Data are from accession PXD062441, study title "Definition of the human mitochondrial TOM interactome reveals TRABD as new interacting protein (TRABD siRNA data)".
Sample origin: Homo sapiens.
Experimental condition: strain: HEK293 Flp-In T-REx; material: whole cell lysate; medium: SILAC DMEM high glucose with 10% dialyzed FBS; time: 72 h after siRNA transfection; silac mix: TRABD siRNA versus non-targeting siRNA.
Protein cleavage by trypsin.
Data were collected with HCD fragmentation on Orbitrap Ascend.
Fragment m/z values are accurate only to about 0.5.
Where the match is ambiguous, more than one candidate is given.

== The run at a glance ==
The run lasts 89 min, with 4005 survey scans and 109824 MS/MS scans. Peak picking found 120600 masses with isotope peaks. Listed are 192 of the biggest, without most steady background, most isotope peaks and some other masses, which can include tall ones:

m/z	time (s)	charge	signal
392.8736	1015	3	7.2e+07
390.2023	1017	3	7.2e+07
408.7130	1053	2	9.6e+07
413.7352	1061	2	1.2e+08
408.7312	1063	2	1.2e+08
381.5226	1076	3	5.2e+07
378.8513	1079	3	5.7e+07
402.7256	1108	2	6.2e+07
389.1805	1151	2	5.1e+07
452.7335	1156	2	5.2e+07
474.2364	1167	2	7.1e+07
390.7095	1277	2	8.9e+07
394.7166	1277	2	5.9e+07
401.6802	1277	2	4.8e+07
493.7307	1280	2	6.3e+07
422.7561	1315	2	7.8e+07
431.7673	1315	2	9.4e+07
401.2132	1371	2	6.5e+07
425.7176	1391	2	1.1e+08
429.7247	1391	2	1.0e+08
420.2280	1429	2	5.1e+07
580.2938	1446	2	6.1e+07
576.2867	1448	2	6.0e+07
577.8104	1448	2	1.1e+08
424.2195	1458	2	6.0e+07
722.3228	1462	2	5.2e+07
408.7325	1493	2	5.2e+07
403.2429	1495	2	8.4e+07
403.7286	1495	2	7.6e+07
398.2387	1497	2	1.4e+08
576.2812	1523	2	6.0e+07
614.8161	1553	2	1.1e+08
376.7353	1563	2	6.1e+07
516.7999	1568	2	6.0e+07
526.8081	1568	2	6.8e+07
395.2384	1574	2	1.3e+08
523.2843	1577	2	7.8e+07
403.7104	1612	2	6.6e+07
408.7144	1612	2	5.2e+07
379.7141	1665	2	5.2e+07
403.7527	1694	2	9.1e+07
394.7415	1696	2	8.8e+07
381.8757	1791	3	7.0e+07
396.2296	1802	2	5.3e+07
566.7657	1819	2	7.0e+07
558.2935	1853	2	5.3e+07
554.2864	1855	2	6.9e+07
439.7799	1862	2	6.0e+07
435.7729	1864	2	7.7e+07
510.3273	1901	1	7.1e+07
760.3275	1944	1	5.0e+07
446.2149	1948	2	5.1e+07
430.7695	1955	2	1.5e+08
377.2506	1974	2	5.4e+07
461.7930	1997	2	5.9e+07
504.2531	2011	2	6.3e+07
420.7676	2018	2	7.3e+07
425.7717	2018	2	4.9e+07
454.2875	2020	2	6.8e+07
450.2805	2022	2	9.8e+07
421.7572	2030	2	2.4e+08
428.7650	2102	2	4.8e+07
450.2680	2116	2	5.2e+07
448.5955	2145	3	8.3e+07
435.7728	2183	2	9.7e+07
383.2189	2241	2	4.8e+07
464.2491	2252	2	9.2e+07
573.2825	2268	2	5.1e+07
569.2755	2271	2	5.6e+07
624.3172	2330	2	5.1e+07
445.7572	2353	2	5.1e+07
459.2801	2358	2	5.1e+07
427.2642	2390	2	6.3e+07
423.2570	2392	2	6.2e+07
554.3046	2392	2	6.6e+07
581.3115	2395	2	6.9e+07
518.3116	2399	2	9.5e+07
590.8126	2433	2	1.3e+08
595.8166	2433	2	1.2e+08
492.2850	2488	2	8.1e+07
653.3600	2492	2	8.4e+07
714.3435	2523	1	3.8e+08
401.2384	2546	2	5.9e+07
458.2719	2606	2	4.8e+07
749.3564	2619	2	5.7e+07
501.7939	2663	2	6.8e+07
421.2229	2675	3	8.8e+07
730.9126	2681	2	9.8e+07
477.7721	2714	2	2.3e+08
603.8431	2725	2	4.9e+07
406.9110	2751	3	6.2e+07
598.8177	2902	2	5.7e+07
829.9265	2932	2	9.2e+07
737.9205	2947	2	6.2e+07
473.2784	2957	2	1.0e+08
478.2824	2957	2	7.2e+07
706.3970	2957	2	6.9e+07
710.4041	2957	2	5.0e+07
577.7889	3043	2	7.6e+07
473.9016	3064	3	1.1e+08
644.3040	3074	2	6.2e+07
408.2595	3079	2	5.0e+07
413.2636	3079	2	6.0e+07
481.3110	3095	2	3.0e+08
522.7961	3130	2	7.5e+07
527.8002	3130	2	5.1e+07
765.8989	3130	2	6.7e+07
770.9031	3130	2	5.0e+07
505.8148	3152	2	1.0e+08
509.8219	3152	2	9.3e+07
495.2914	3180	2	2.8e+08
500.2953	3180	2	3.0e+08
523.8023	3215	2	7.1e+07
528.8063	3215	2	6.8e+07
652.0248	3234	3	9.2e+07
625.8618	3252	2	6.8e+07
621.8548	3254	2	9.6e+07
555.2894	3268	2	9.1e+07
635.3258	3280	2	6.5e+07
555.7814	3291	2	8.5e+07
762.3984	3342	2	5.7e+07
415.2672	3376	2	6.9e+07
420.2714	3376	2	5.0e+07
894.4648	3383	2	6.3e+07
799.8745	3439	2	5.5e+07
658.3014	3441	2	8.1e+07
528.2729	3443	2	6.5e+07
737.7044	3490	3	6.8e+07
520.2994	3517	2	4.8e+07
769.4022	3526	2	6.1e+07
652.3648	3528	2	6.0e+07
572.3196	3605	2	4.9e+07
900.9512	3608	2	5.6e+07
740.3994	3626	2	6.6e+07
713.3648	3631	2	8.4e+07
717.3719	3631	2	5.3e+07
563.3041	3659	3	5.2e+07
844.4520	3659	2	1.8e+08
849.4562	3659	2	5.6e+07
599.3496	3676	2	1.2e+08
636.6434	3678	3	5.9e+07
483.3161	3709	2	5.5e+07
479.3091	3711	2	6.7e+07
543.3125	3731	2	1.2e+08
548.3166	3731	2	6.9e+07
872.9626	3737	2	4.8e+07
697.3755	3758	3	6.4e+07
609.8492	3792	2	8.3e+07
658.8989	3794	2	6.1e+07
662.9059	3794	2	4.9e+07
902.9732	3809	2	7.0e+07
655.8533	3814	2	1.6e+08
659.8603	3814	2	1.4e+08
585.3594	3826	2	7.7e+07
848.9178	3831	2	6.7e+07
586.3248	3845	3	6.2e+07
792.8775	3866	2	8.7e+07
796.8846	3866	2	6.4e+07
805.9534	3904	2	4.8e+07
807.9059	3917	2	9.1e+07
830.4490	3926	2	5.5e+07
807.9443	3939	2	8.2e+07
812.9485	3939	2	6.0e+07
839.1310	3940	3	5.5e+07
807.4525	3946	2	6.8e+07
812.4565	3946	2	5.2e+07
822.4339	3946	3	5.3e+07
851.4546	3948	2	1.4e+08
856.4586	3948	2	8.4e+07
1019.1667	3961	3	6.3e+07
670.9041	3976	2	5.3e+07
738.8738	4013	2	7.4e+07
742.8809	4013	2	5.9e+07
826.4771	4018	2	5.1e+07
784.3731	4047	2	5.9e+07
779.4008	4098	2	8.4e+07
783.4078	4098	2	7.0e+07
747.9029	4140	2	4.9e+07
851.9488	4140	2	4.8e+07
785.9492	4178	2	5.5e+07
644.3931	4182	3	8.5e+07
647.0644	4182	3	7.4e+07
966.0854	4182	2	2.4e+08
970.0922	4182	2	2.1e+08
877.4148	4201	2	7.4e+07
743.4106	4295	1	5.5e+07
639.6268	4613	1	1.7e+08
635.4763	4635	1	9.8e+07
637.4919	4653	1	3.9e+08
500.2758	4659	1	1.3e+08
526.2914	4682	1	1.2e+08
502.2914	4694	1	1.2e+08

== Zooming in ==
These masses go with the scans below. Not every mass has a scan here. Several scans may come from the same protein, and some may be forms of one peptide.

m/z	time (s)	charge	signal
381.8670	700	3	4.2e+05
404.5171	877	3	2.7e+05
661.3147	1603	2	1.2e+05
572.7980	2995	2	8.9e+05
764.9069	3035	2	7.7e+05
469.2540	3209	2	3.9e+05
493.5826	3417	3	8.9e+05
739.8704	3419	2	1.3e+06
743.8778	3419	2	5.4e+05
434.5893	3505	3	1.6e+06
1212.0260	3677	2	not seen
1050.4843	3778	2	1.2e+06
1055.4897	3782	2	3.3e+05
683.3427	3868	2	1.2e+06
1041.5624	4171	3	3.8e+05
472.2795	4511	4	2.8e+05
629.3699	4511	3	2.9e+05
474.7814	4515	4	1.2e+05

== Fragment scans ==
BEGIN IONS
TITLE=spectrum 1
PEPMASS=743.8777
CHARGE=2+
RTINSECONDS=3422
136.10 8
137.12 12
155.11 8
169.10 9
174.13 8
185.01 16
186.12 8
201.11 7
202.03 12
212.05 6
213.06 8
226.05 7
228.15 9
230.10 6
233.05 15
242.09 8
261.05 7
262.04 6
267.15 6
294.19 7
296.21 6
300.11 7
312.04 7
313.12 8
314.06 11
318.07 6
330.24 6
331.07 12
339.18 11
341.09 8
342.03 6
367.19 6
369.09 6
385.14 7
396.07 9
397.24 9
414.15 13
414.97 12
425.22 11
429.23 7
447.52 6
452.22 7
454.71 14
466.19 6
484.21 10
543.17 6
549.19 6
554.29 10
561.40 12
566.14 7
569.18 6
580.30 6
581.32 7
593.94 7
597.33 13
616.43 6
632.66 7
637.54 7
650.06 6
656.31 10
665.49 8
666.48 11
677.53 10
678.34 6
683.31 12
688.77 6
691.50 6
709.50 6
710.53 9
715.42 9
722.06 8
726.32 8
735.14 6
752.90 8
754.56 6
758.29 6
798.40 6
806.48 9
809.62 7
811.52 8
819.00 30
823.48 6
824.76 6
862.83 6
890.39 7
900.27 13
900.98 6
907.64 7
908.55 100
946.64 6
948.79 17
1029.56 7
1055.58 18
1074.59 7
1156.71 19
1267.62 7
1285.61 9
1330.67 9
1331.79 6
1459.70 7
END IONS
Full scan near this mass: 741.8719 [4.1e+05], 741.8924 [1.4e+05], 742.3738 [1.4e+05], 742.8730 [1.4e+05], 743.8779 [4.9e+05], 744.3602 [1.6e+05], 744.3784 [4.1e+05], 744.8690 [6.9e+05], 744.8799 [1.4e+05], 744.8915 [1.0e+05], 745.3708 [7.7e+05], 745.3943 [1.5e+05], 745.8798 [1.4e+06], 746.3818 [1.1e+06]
Possible sequences: {"NSETFPTILEEAK(+8.01)": "high, 99%"}
Fragment ions: 137.12 = y_1-H2O, 155.11 = y_1, 174.13 = a_2, 185.01 = b_2-NH3, 202.03 = b_2, 226.05 = y_2, 313.12 = b_3-H2O, 314.06 = b_3-NH3, 331.07 = b_3, 397.24 = y_7-H2O²⁺, 414.15 = b_4-H2O, 454.71 = y_8²⁺, 466.19 = y_4-H2O, 484.21 = y_4, 580.30 = y_5-NH3, 597.33 = y_5, 710.53 = y_6, 811.52 = y_7, 890.39 = b_8, 908.55 = y_8, 1055.58 = y_9, 1156.71 = y_10, 1267.62 = y_11-H2O, 1285.61 = y_11

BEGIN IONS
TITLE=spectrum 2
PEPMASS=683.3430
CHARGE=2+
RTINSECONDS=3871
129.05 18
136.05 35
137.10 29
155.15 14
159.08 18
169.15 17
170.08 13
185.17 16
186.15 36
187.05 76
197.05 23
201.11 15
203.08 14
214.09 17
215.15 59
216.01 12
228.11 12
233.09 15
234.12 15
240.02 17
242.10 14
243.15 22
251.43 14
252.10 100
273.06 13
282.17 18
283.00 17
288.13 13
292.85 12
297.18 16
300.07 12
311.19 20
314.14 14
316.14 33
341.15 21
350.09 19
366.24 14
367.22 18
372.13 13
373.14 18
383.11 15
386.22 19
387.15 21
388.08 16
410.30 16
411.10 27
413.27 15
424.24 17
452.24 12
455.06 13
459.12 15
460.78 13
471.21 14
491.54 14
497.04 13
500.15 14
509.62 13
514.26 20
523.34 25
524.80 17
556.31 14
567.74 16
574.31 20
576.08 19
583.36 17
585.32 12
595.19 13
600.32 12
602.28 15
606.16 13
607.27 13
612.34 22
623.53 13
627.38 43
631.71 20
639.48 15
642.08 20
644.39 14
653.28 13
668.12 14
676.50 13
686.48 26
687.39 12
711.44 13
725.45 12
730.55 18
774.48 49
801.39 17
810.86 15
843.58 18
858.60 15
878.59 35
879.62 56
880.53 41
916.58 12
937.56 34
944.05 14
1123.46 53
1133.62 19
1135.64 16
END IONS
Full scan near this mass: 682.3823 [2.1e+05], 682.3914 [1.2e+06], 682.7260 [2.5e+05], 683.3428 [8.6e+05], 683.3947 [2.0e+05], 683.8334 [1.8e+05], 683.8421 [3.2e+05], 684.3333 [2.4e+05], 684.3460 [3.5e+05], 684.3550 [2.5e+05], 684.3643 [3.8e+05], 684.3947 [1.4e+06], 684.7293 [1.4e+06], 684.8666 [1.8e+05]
Possible sequences: {"ELGEYFLFDPK(+8.01)": "high, 99%"}
Fragment ions: 136.05 = imm Y, 155.15 = y_1, 215.15 = a_2, 243.15 = b_2, 252.10 = y_2, 282.17 = b_3-H2O, 300.07 = b_3, 367.22 = y_3, 514.26 = y_4, 574.31 = b_5-H2O, 627.38 = y_5, 774.48 = y_6, 937.56 = y_7, 1123.46 = y_9

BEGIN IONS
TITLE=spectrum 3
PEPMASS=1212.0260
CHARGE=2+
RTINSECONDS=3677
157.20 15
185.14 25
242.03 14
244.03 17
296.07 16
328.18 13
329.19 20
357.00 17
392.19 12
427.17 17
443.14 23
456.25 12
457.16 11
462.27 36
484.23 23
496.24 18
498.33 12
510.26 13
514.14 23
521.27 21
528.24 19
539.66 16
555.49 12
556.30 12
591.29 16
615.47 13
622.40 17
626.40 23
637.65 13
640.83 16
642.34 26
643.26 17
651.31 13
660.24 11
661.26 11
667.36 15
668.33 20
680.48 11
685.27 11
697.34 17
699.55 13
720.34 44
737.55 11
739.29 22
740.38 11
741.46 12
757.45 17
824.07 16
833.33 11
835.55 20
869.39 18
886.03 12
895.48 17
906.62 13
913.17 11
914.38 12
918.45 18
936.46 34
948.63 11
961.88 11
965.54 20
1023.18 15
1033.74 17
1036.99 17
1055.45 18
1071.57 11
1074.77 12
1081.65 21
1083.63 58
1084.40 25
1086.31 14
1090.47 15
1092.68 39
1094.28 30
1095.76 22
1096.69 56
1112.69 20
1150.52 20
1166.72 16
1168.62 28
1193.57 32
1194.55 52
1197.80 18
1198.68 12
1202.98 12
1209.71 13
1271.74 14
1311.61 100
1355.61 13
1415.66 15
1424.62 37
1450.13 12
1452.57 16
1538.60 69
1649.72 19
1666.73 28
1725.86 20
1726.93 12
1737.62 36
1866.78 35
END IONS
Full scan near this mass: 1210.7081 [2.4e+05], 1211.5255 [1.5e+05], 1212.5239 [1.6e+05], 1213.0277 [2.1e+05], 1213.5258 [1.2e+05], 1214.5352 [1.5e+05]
Possible sequences: {"ENPSEEAQNLVEFTDEEGYGR(+10.01)": "high, 99%"}
Fragment ions: 185.14 = y_1, 242.03 = y_2, 244.03 = b_2, 462.27 = y_4, 591.29 = y_5, 668.33 = b_6-H2O, 720.34 = y_6, 739.29 = b_7-H2O, 757.45 = b_7, 869.39 = y_15²⁺, 936.46 = y_8, 1083.63 = y_9, 1090.47 = y_19²⁺, 1193.57 = b_11-H2O, 1194.55 = b_11-NH3 or y_10-H2O, 1202.98 = prec-H2O²⁺, 1311.61 = y_11, 1424.62 = y_12, 1538.60 = y_13, 1649.72 = y_14-NH3, 1666.73 = y_14, 1737.62 = y_15, 1866.78 = y_16

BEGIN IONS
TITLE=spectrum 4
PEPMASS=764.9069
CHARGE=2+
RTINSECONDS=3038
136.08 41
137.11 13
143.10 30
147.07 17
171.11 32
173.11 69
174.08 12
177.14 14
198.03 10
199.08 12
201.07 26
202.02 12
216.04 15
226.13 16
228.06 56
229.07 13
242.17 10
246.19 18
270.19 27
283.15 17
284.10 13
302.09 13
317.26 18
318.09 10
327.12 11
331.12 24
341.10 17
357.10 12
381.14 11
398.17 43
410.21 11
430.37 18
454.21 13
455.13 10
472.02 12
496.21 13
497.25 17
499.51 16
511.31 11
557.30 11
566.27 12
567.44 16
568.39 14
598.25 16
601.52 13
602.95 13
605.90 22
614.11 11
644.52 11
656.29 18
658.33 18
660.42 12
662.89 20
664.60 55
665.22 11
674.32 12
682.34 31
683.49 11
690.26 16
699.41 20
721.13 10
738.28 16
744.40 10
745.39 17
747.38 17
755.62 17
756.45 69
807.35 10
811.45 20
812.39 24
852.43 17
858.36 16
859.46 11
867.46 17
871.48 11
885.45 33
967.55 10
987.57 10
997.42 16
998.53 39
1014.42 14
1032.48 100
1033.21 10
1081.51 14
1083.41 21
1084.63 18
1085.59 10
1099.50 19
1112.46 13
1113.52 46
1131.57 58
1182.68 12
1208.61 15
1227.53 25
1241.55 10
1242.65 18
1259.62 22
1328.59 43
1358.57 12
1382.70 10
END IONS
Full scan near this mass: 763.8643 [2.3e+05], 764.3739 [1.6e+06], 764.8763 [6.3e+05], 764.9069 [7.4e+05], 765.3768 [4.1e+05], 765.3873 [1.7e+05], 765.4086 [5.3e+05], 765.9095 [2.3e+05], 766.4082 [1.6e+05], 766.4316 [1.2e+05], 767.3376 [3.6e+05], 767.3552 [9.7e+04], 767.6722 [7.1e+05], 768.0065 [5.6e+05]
Possible sequences: {"AVVQVFEGTSGIDAK(+8.01)": "high, 99%"}
Fragment ions: 143.10 = a_2, 171.11 = b_2, 226.13 = y_2, 242.17 = a_3, 270.19 = b_3, 341.10 = y_3, 381.14 = b_4-NH3, 398.17 = b_4, 454.21 = y_4, 497.25 = b_5, 511.31 = y_5, 566.27 = y_11²⁺, 598.25 = y_6, 644.52 = b_6, 682.34 = y_7-NH3, 683.49 = y_7-NH3+i, 699.41 = y_7, 812.39 = b_8-H2O, 867.46 = y_9-H2O, 885.45 = y_9, 1032.48 = y_10, 1131.57 = y_11, 1242.65 = y_12-NH3, 1259.62 = y_12, 1358.57 = y_13

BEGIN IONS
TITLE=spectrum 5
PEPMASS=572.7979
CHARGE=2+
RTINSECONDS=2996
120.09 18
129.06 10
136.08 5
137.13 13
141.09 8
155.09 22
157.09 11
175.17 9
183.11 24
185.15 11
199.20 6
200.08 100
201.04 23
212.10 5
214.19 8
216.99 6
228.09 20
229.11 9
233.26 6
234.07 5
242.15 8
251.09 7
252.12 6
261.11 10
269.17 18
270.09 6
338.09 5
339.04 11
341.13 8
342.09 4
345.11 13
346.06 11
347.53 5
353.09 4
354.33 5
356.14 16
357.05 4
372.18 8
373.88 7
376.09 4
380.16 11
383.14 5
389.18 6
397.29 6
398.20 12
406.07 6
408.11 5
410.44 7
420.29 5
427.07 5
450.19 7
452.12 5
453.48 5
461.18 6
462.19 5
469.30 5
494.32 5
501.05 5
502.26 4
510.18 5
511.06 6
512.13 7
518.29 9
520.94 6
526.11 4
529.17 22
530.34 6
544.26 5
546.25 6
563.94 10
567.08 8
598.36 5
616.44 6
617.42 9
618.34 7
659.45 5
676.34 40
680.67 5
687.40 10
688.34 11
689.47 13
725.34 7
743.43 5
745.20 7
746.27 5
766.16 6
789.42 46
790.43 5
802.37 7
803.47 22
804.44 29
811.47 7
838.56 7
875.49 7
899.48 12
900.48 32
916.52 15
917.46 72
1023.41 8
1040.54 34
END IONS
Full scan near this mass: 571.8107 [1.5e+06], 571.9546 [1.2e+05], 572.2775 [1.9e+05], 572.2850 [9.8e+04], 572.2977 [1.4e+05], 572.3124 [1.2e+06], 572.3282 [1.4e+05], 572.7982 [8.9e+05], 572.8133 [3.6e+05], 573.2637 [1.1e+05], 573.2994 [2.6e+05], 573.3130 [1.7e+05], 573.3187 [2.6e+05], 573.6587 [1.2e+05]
Possible sequences: {"NLQLFMENK(+8.01)": "high, 99%"}
Fragment ions: 120.09 = imm F, 137.13 = y_1-H2O, 155.09 = y_1, 200.08 = a_2, 228.09 = b_2, 269.17 = y_2, 338.09 = b_3-H2O, 339.04 = b_3-NH3 or y_5²⁺, 356.14 = b_3, 357.05 = b_3+i, 380.16 = y_3-H2O, 398.20 = y_3, 469.30 = b_4, 529.17 = y_4, 530.34 = y_4+i, 563.94 = prec-H2O²⁺, 598.36 = b_5-H2O, 616.44 = b_5, 676.34 = y_5, 789.42 = y_6, 790.43 = y_6+i, 899.48 = y_7-H2O, 917.46 = y_7

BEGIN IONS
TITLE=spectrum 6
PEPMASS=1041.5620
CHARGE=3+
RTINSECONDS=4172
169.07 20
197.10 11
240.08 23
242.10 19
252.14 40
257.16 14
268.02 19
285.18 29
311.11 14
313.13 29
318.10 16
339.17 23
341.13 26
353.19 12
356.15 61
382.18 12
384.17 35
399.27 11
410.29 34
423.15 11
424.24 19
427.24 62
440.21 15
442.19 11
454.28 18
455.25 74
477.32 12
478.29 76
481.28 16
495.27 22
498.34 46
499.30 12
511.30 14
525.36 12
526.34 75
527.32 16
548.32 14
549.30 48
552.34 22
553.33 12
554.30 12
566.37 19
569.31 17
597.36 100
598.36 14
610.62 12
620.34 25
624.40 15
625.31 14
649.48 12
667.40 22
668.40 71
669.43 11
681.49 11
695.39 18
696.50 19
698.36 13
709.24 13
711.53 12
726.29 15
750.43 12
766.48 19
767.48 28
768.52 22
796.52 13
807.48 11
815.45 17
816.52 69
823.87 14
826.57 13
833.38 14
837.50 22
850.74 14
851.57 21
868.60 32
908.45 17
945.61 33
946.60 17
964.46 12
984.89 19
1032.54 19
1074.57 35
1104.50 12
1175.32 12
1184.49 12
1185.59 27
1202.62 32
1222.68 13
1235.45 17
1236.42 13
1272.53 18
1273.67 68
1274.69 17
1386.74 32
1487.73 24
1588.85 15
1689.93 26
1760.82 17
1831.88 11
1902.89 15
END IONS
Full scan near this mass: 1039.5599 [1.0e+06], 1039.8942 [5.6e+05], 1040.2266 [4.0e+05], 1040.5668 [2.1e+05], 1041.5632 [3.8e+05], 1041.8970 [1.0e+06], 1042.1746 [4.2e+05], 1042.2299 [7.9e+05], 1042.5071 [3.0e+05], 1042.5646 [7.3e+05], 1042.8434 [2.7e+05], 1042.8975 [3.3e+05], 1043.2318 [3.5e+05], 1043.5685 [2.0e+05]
Possible sequences: {"AVAAAAAAAVTPAAIAAATTTLAQEEPVAAPEPK(+8.01)": "high, 99%"}
Fragment ions: 242.10 = b_3, 252.14 = y_2, 285.18 = a_4, 313.13 = b_4, 384.17 = b_5, 427.24 = a_6, 455.25 = b_6, 478.29 = y_4, 498.34 = a_7, 526.34 = b_7, 527.32 = b_7+i, 549.30 = y_5, 569.31 = a_8, 597.36 = b_8, 598.36 = b_8+i, 620.34 = y_6, 668.40 = b_9, 669.43 = b_9+i, 767.48 = b_10, 816.52 = y_8, 868.60 = b_11, 945.61 = y_9, 946.60 = y_9+i, 1074.57 = y_10, 1185.59 = y_11-NH3, 1202.62 = y_11, 1273.67 = y_12, 1274.69 = y_12+i, 1386.74 = y_13, 1487.73 = y_14, 1588.85 = y_15, 1689.93 = y_16, 1760.82 = y_17, 1831.88 = y_18, 1902.89 = y_19

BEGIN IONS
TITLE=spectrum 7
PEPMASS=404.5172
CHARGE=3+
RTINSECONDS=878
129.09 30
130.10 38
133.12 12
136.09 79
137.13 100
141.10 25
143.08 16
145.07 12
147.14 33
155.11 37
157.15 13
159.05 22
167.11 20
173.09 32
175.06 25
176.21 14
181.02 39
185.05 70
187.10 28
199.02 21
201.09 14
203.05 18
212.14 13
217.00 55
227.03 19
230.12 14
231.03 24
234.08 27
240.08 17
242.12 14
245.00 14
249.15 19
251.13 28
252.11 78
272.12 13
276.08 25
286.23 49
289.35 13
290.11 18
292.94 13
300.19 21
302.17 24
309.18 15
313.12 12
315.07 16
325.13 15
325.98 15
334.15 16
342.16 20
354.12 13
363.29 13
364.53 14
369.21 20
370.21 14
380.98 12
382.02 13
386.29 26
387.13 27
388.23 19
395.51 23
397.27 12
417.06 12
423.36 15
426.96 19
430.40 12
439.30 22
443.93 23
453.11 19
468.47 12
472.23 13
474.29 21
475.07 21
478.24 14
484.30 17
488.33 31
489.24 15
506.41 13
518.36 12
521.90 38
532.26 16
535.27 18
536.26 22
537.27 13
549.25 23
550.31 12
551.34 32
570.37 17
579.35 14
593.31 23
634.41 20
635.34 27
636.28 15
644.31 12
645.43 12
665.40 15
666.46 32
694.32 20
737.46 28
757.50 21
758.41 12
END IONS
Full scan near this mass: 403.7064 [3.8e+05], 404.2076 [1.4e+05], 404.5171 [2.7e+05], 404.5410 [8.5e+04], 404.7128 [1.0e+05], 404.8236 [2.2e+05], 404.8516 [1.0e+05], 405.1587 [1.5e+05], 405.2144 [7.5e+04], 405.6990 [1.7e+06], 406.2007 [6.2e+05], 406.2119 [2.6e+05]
Possible sequences: {"DEDDADYK(+8.01)PK(+8.01)": "high, 99%"}
Fragment ions: 136.09 = imm Y, 137.13 = y_1-H2O, 155.11 = y_1, 217.00 = a_2, 245.00 = b_2, 252.11 = y_2, 369.21 = y_6²⁺, 426.96 = y_7²⁺, 475.07 = b_4, 484.30 = y_8²⁺, 551.34 = y_4, 666.46 = y_5, 737.46 = y_6

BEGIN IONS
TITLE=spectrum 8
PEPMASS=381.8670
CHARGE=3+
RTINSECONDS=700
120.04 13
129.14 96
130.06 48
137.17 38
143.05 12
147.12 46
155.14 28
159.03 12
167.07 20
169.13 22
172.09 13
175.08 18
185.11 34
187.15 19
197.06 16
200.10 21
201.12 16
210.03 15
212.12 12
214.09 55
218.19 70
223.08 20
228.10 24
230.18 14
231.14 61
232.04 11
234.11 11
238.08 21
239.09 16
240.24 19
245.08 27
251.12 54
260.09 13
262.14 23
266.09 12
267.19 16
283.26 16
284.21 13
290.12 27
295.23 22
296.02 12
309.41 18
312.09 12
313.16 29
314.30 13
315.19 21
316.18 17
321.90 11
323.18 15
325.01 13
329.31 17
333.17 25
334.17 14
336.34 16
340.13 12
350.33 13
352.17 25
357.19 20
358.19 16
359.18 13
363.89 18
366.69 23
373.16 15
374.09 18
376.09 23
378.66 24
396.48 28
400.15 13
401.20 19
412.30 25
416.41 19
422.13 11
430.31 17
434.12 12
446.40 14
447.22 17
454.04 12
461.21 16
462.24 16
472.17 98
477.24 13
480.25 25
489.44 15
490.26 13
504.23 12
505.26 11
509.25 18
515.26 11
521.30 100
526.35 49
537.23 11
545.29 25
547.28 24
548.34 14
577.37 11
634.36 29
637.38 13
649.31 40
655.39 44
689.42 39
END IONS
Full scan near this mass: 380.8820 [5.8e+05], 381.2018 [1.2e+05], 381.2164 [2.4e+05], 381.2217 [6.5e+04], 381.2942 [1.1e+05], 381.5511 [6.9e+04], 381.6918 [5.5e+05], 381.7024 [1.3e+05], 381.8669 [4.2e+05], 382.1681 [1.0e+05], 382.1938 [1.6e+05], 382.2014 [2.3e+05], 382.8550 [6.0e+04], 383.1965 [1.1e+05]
Possible sequences: {"HLTHENVQR(+10.01)": "high, 99%"}
Fragment ions: 185.11 = y_1, 245.08 = b_4²⁺ or b_6³⁺, 251.12 = b_2, 313.16 = y_2, 352.17 = b_3, 366.69 = b_6²⁺, 412.30 = y_3, 416.41 = b_7²⁺, 447.22 = y_7²⁺, 480.25 = b_8²⁺, 526.35 = y_4, 655.39 = y_5

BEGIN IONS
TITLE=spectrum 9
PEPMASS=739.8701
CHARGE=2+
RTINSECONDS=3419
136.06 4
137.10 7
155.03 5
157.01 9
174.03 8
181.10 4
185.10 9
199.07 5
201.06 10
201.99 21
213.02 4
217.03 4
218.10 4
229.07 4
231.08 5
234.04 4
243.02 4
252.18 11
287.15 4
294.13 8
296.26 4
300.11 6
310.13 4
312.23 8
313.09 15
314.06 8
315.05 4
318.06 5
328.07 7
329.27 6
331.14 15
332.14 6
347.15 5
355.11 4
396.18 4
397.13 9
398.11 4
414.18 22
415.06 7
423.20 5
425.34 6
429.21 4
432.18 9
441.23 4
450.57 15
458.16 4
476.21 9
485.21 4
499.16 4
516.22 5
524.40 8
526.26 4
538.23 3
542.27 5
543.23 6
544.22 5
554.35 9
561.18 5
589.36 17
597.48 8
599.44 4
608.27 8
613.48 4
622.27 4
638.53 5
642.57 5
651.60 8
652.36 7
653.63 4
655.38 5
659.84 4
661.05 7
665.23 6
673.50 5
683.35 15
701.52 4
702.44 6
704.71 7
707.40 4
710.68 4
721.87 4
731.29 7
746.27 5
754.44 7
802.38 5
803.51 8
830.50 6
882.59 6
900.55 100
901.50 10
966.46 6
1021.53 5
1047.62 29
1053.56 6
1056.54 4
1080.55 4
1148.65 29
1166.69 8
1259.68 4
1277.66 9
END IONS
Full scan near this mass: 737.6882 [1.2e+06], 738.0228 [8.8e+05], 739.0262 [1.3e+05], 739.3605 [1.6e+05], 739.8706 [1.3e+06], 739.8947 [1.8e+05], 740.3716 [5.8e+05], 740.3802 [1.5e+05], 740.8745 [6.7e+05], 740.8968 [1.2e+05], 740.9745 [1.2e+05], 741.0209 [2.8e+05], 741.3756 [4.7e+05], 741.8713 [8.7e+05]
Against scan 1, the neutral mass is about 8.02 Da lighter. The peaks in common include that scan's b_2 and b_3. Moved by the same mass: that scan's y_4 to 476.21, y_5 to 589.36, y_6 to 702.44, y_7 to 803.51, y_8 to 900.55.
Possible sequences: {"NSETFPTILEEAK": "high, 99%"}
Fragment ions: 174.03 = a_2, 185.10 = b_2-NH3, 201.06 = y_2-NH3, 201.99 = b_2, 313.09 = b_3-H2O, 331.14 = b_3, 347.15 = y_3, 414.18 = b_4-H2O, 415.06 = b_4-H2O+i, 432.18 = b_4, 476.21 = y_4, 524.40 = y_9²⁺, 561.18 = b_5-H2O, 589.36 = y_5, 683.35 = y_12²⁺, 702.44 = y_6, 803.51 = y_7, 882.59 = y_8-H2O, 900.55 = y_8, 901.50 = y_8+i, 1047.62 = y_9, 1148.65 = y_10, 1259.68 = y_11-H2O, 1277.66 = y_11

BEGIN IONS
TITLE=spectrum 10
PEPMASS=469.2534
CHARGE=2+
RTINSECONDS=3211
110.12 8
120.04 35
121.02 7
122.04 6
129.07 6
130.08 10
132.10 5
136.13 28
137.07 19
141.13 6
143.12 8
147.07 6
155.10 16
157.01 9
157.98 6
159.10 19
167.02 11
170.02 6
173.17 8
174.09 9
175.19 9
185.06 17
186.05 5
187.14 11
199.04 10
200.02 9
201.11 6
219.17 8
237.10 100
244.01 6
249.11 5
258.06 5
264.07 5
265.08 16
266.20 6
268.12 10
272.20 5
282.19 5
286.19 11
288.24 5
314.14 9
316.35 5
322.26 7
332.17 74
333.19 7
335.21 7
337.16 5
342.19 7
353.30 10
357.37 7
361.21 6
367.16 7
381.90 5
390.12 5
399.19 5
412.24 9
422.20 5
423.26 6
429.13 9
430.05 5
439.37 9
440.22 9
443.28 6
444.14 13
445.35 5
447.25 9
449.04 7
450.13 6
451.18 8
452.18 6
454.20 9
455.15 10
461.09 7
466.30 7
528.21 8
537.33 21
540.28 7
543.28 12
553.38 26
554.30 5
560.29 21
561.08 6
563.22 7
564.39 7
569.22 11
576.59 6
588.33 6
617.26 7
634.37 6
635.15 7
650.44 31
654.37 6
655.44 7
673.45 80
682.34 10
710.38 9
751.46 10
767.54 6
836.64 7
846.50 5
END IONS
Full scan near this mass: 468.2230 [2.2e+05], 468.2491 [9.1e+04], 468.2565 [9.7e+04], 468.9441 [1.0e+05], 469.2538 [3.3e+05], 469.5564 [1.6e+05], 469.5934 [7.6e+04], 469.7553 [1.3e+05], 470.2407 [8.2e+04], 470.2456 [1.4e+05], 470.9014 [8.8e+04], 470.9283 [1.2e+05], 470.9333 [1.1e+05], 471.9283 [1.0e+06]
Possible sequences: {"TYLLDFR(+10.01)": "high, 99%"}
Fragment ions: 120.04 = imm F, 136.13 = imm Y, 167.02 = y_1-H2O, 185.06 = y_1, 237.10 = a_2, 265.08 = b_2, 314.14 = y_2-H2O, 332.17 = y_2, 447.25 = y_3, 543.28 = y_4-NH3, 560.29 = y_4, 588.33 = b_5-H2O, 655.44 = y_5-H2O, 673.45 = y_5

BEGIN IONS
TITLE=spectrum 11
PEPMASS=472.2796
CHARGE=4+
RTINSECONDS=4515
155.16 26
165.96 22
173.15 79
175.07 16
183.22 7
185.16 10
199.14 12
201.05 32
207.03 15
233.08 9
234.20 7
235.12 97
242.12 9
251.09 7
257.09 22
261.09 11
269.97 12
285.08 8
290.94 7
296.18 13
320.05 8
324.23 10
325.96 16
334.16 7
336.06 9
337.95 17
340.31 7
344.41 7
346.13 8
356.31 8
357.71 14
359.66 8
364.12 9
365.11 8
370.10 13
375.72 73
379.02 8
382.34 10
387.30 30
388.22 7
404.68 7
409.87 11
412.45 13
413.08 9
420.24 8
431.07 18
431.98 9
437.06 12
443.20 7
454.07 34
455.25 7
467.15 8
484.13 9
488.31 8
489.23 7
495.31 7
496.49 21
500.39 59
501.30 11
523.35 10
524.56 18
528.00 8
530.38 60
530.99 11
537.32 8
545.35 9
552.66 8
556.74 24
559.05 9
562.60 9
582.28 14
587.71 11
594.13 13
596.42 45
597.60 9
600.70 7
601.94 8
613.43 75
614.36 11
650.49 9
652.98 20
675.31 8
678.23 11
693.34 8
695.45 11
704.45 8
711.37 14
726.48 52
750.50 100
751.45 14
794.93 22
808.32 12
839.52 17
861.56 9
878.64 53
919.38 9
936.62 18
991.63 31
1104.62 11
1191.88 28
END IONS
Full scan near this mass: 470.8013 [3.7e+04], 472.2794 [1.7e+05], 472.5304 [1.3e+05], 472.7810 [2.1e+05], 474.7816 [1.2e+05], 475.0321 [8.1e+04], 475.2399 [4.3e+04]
Possible sequences: {"AEPHFLSILQHLLLVR": "high, 99%"}
Fragment ions: 173.15 = a_2, 175.07 = y_1, 201.05 = b_2, 375.72 = y_6²⁺, 387.30 = y_3, 388.22 = y_3+i, 496.49 = y_8²⁺, 500.39 = y_4, 501.30 = y_4+i, 530.38 = y_13³⁺, 582.28 = b_5, 596.42 = y_10²⁺, 613.43 = y_5, 614.36 = y_5+i, 652.98 = y_11²⁺, 695.45 = b_6, 726.48 = y_12²⁺, 750.50 = y_6, 751.45 = y_6+i, 794.93 = y_13²⁺, 861.56 = y_7-NH3, 878.64 = y_7, 991.63 = y_8, 1191.88 = y_10

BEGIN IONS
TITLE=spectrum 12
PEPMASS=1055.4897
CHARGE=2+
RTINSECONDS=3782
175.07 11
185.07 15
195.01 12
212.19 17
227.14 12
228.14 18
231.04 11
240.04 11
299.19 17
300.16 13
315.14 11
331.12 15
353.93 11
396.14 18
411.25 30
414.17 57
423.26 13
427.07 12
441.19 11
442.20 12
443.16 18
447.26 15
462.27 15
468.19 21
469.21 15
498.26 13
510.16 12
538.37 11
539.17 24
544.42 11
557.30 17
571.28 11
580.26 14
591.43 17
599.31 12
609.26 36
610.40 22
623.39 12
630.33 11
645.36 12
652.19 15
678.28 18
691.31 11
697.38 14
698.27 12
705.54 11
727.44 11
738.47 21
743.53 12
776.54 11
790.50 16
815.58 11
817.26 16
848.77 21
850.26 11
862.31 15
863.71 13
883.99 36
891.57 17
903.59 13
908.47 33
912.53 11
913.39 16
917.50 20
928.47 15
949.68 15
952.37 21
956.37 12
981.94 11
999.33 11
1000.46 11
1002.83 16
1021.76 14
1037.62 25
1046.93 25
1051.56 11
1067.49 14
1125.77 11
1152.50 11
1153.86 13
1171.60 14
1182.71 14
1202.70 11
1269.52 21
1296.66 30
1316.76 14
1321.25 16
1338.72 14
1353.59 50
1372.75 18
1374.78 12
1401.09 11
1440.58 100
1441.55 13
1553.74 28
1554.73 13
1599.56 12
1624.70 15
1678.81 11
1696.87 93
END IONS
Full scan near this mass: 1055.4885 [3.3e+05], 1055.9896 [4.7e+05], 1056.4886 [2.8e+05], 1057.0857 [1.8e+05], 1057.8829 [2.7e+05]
Possible sequences: {"EELNAISGPNEFAEFYNR(+10.01)": "high, 98%"}
Fragment ions: 185.07 = y_1, 231.04 = a_2, 299.19 = y_2, 462.27 = y_3, 468.19 = b_4-H2O, 539.17 = b_5-H2O, 557.30 = b_5, 609.26 = y_4, 652.19 = b_6-H2O, 738.47 = y_5, 956.37 = y_7, 1067.49 = y_8-H2O, 1296.66 = y_10, 1353.59 = y_11, 1372.75 = b_13, 1440.58 = y_12, 1441.55 = y_12+i, 1553.74 = y_13, 1554.73 = y_13+i, 1624.70 = y_14

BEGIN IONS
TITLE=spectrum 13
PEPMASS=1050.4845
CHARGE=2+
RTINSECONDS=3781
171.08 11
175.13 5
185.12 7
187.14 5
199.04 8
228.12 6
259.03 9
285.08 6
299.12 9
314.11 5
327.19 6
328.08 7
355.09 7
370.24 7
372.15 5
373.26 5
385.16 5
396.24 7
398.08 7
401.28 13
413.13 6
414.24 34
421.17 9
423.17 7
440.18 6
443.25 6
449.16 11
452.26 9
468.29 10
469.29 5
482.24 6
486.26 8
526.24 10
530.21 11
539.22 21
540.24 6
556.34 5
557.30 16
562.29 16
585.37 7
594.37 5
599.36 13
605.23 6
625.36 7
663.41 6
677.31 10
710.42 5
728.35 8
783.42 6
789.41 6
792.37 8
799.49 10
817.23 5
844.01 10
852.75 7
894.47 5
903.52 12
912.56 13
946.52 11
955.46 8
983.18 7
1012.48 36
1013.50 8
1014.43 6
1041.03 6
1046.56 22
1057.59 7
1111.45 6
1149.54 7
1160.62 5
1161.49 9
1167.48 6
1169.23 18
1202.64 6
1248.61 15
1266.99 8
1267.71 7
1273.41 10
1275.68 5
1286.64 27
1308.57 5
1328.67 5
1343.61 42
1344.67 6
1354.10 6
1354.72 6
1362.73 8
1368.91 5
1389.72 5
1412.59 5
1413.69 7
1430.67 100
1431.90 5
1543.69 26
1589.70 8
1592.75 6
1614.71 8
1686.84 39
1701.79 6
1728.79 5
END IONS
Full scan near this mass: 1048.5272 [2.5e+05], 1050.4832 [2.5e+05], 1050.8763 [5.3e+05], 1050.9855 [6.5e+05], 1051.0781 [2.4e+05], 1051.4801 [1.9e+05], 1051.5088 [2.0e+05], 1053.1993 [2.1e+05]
Compared with scan 12, the neutral mass is about 10.01 Da lighter. The peaks in common include that scan's b_5. Shifted by that mass: that scan's y_1 to 175.13, y_3 to 452.26, y_4 to 599.36, y_5 to 728.35, y_7 to 946.52.
Possible sequences: {"EELNAISGPNEFAEFYNR": "high, 99%"}
Fragment ions: 175.13 = y_1, 259.03 = b_2, 372.15 = b_3, 452.26 = y_3, 468.29 = b_4-H2O, 486.26 = b_4, 539.22 = b_5-H2O, 557.30 = b_5, 599.36 = y_4, 710.42 = y_5-H2O, 728.35 = y_5, 799.49 = y_6, 894.47 = b_9-NH3, 912.56 = y_16-H2O²⁺, 946.52 = y_7, 1057.59 = y_8-H2O, 1286.64 = y_10, 1343.61 = y_11, 1354.72 = b_13-H2O, 1412.59 = y_12-H2O, 1413.69 = y_12-NH3, 1430.67 = y_12, 1543.69 = y_13, 1614.71 = y_14, 1728.79 = y_15

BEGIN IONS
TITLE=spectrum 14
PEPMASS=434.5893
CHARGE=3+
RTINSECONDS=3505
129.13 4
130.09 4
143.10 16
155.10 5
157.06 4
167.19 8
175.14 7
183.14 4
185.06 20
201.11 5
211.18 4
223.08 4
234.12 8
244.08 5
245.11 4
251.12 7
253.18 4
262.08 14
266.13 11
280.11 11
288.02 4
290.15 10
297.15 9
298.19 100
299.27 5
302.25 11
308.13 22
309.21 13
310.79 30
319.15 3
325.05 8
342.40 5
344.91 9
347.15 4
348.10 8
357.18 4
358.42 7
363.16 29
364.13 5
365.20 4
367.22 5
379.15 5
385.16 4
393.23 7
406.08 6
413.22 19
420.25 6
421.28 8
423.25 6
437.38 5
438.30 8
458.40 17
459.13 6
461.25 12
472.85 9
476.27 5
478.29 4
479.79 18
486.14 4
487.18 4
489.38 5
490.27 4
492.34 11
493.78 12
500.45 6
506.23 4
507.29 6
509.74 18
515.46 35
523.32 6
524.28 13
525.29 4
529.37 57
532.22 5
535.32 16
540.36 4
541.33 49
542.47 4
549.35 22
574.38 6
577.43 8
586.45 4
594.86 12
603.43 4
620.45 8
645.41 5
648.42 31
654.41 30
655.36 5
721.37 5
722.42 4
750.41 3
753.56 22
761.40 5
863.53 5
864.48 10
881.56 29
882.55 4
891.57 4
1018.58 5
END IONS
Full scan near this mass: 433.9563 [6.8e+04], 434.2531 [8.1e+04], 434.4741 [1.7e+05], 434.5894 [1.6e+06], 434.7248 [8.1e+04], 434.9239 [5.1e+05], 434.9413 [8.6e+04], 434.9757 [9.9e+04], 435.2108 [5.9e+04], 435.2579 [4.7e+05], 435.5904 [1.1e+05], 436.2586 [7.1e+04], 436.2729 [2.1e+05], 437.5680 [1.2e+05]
Possible sequences: {"LGLHQVLQDLR(+10.01)": "high, 99%"}
Fragment ions: 143.10 = a_2, 167.19 = y_1-H2O, 185.06 = y_1, 266.13 = b_3-H2O or b_5-H2O²⁺, 298.19 = y_2, 413.22 = y_3, 421.28 = b_4, 493.78 = b_9-H2O²⁺, 509.74 = y_8²⁺, 523.32 = y_4-H2O, 524.28 = y_4-NH3, 525.29 = y_4-NH3+i, 541.33 = y_4, 542.47 = y_4+i, 549.35 = b_5, 594.86 = y_10²⁺, 648.42 = b_6, 654.41 = y_5, 655.36 = y_5+i, 753.56 = y_6, 761.40 = b_7, 864.48 = y_7-NH3, 881.56 = y_7, 882.55 = y_7+i, 1018.58 = y_8

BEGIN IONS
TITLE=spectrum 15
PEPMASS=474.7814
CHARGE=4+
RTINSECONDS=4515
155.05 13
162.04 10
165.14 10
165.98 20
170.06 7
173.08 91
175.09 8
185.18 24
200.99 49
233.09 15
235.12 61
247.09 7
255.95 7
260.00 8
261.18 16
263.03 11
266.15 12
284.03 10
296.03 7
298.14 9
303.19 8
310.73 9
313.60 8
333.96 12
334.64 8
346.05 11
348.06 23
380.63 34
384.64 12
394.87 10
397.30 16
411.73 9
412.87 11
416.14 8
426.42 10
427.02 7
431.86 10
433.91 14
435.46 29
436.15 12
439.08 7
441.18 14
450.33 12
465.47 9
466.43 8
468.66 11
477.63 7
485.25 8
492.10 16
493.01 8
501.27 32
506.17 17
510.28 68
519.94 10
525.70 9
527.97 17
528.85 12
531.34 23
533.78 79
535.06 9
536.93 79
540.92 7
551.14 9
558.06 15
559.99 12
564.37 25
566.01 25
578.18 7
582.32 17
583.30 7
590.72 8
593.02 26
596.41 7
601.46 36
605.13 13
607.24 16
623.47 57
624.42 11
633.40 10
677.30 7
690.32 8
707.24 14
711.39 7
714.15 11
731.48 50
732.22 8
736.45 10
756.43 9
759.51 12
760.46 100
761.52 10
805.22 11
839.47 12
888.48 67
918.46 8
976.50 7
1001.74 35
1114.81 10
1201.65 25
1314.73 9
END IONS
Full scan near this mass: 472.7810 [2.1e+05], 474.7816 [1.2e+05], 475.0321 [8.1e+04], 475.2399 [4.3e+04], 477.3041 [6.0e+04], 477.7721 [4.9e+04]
Against scan 11, the neutral mass is about 10.01 Da heavier. Recurring here: scan 11's b_2 and b_5. Moved by the same mass: that scan's y_1 to 185.18, y_3 to 397.30, y_4 to 510.28, y_5 to 623.47, y_6 to 760.46.
Possible sequences: {"AEPHFLSILQHLLLVR(+10.01)": "high, 99%"}
Fragment ions: 173.08 = a_2, 185.18 = y_1, 200.99 = b_2, 255.95 = y_4²⁺, 266.15 = y_2-H2O, 284.03 = y_2, 298.14 = b_3, 334.64 = y_8³⁺, 348.06 = b_6²⁺, 380.63 = y_6²⁺, 397.30 = y_3, 501.27 = y_8²⁺, 510.28 = y_4, 533.78 = y_13³⁺, 558.06 = y_9²⁺, 582.32 = b_5, 583.30 = b_5+i, 601.46 = y_10²⁺, 623.47 = y_5, 624.42 = y_5+i, 677.30 = b_6-H2O, 731.48 = y_12²⁺, 760.46 = y_6, 761.52 = y_6+i, 888.48 = y_7, 1001.74 = y_8, 1114.81 = y_9, 1201.65 = y_10, 1314.73 = y_11

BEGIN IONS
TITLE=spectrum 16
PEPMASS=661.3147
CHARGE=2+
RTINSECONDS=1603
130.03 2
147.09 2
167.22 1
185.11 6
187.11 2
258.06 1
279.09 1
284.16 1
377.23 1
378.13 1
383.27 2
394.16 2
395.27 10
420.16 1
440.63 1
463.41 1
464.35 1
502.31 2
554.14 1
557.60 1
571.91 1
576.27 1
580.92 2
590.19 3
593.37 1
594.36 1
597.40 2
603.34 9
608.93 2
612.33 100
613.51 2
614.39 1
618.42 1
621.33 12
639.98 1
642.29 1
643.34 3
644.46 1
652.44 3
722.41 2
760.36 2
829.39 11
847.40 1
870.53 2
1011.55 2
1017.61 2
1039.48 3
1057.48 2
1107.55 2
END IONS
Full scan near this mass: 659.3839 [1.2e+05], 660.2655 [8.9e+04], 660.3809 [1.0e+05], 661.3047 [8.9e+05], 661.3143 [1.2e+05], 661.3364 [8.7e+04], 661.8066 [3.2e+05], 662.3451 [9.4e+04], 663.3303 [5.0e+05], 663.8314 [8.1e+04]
Possible sequences: {"EQPQEEAPEVR(+10.01)": "low, 50%", "YTEFVDATFTK": "very low, 15%", "other": "very low, 35%"}
Fragment ions (top candidate): 185.11 = y_1, 395.27 = y_3-H2O, 612.33 = b_5, 613.51 = b_5+i, 652.44 = prec-H2O²⁺

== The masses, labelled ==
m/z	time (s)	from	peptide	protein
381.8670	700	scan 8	HLTHENVQR(+10.01)	SF3A3
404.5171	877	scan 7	DEDDADYK(+8.01)PK(+8.01)	TOP1
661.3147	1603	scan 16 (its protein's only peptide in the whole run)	EQPQEEAPEVR(+10.01) (only a guess)	PPARD, if the peptide is right (rests on one peptide)
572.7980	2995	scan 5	NLQLFMENK(+8.01)	TOP1 (or a close relative)
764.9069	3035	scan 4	AVVQVFEGTSGIDAK(+8.01)	ATP6V1B2
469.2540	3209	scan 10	TYLLDFR(+10.01)	PRKAA1
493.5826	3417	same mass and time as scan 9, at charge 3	NSETFPTILEEAK	DIAPH1
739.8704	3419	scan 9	NSETFPTILEEAK	DIAPH1
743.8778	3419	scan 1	NSETFPTILEEAK(+8.01)	DIAPH1
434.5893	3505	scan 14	LGLHQVLQDLR(+10.01)	DIAPH1
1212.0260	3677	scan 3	ENPSEEAQNLVEFTDEEGYGR(+10.01)	SF3A3
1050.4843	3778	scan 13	EELNAISGPNEFAEFYNR	SF3A3
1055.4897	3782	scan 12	EELNAISGPNEFAEFYNR(+10.01)	SF3A3
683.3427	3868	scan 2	ELGEYFLFDPK(+8.01)	DIAPH1
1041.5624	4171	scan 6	AVAAAAAAAVTPAAIAAATTTLAQEEPVAAPEPK(+8.01)	SRRM1
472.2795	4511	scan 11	AEPHFLSILQHLLLVR	DIAPH1
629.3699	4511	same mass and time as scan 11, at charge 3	AEPHFLSILQHLLLVR	DIAPH1
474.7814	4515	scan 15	AEPHFLSILQHLLLVR(+10.01)	DIAPH1

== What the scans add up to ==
- Scans 1, 2, 9, 11, 14 and 15: 4 peptides of Protein diaphanous homolog 1 (DIAPH1, O60610). These scans cover residues 341-351, 406-421, 1117-1127 and 1253-1265 of its 1272 residues.
- Scans 3, 8, 12 and 13: 3 peptides of Splicing factor 3A subunit 3 (SF3A3, Q12874). These scans cover residues 70-87, 118-138 and 339-347 of its 501 residues.
- Scans 5 and 7: 2 peptides of DNA topoisomerase 1 (TOP1, P11387). These scans cover residues 141-150 and 550-558 of its 765 residues. 1 of the peptides could also come from a close relative.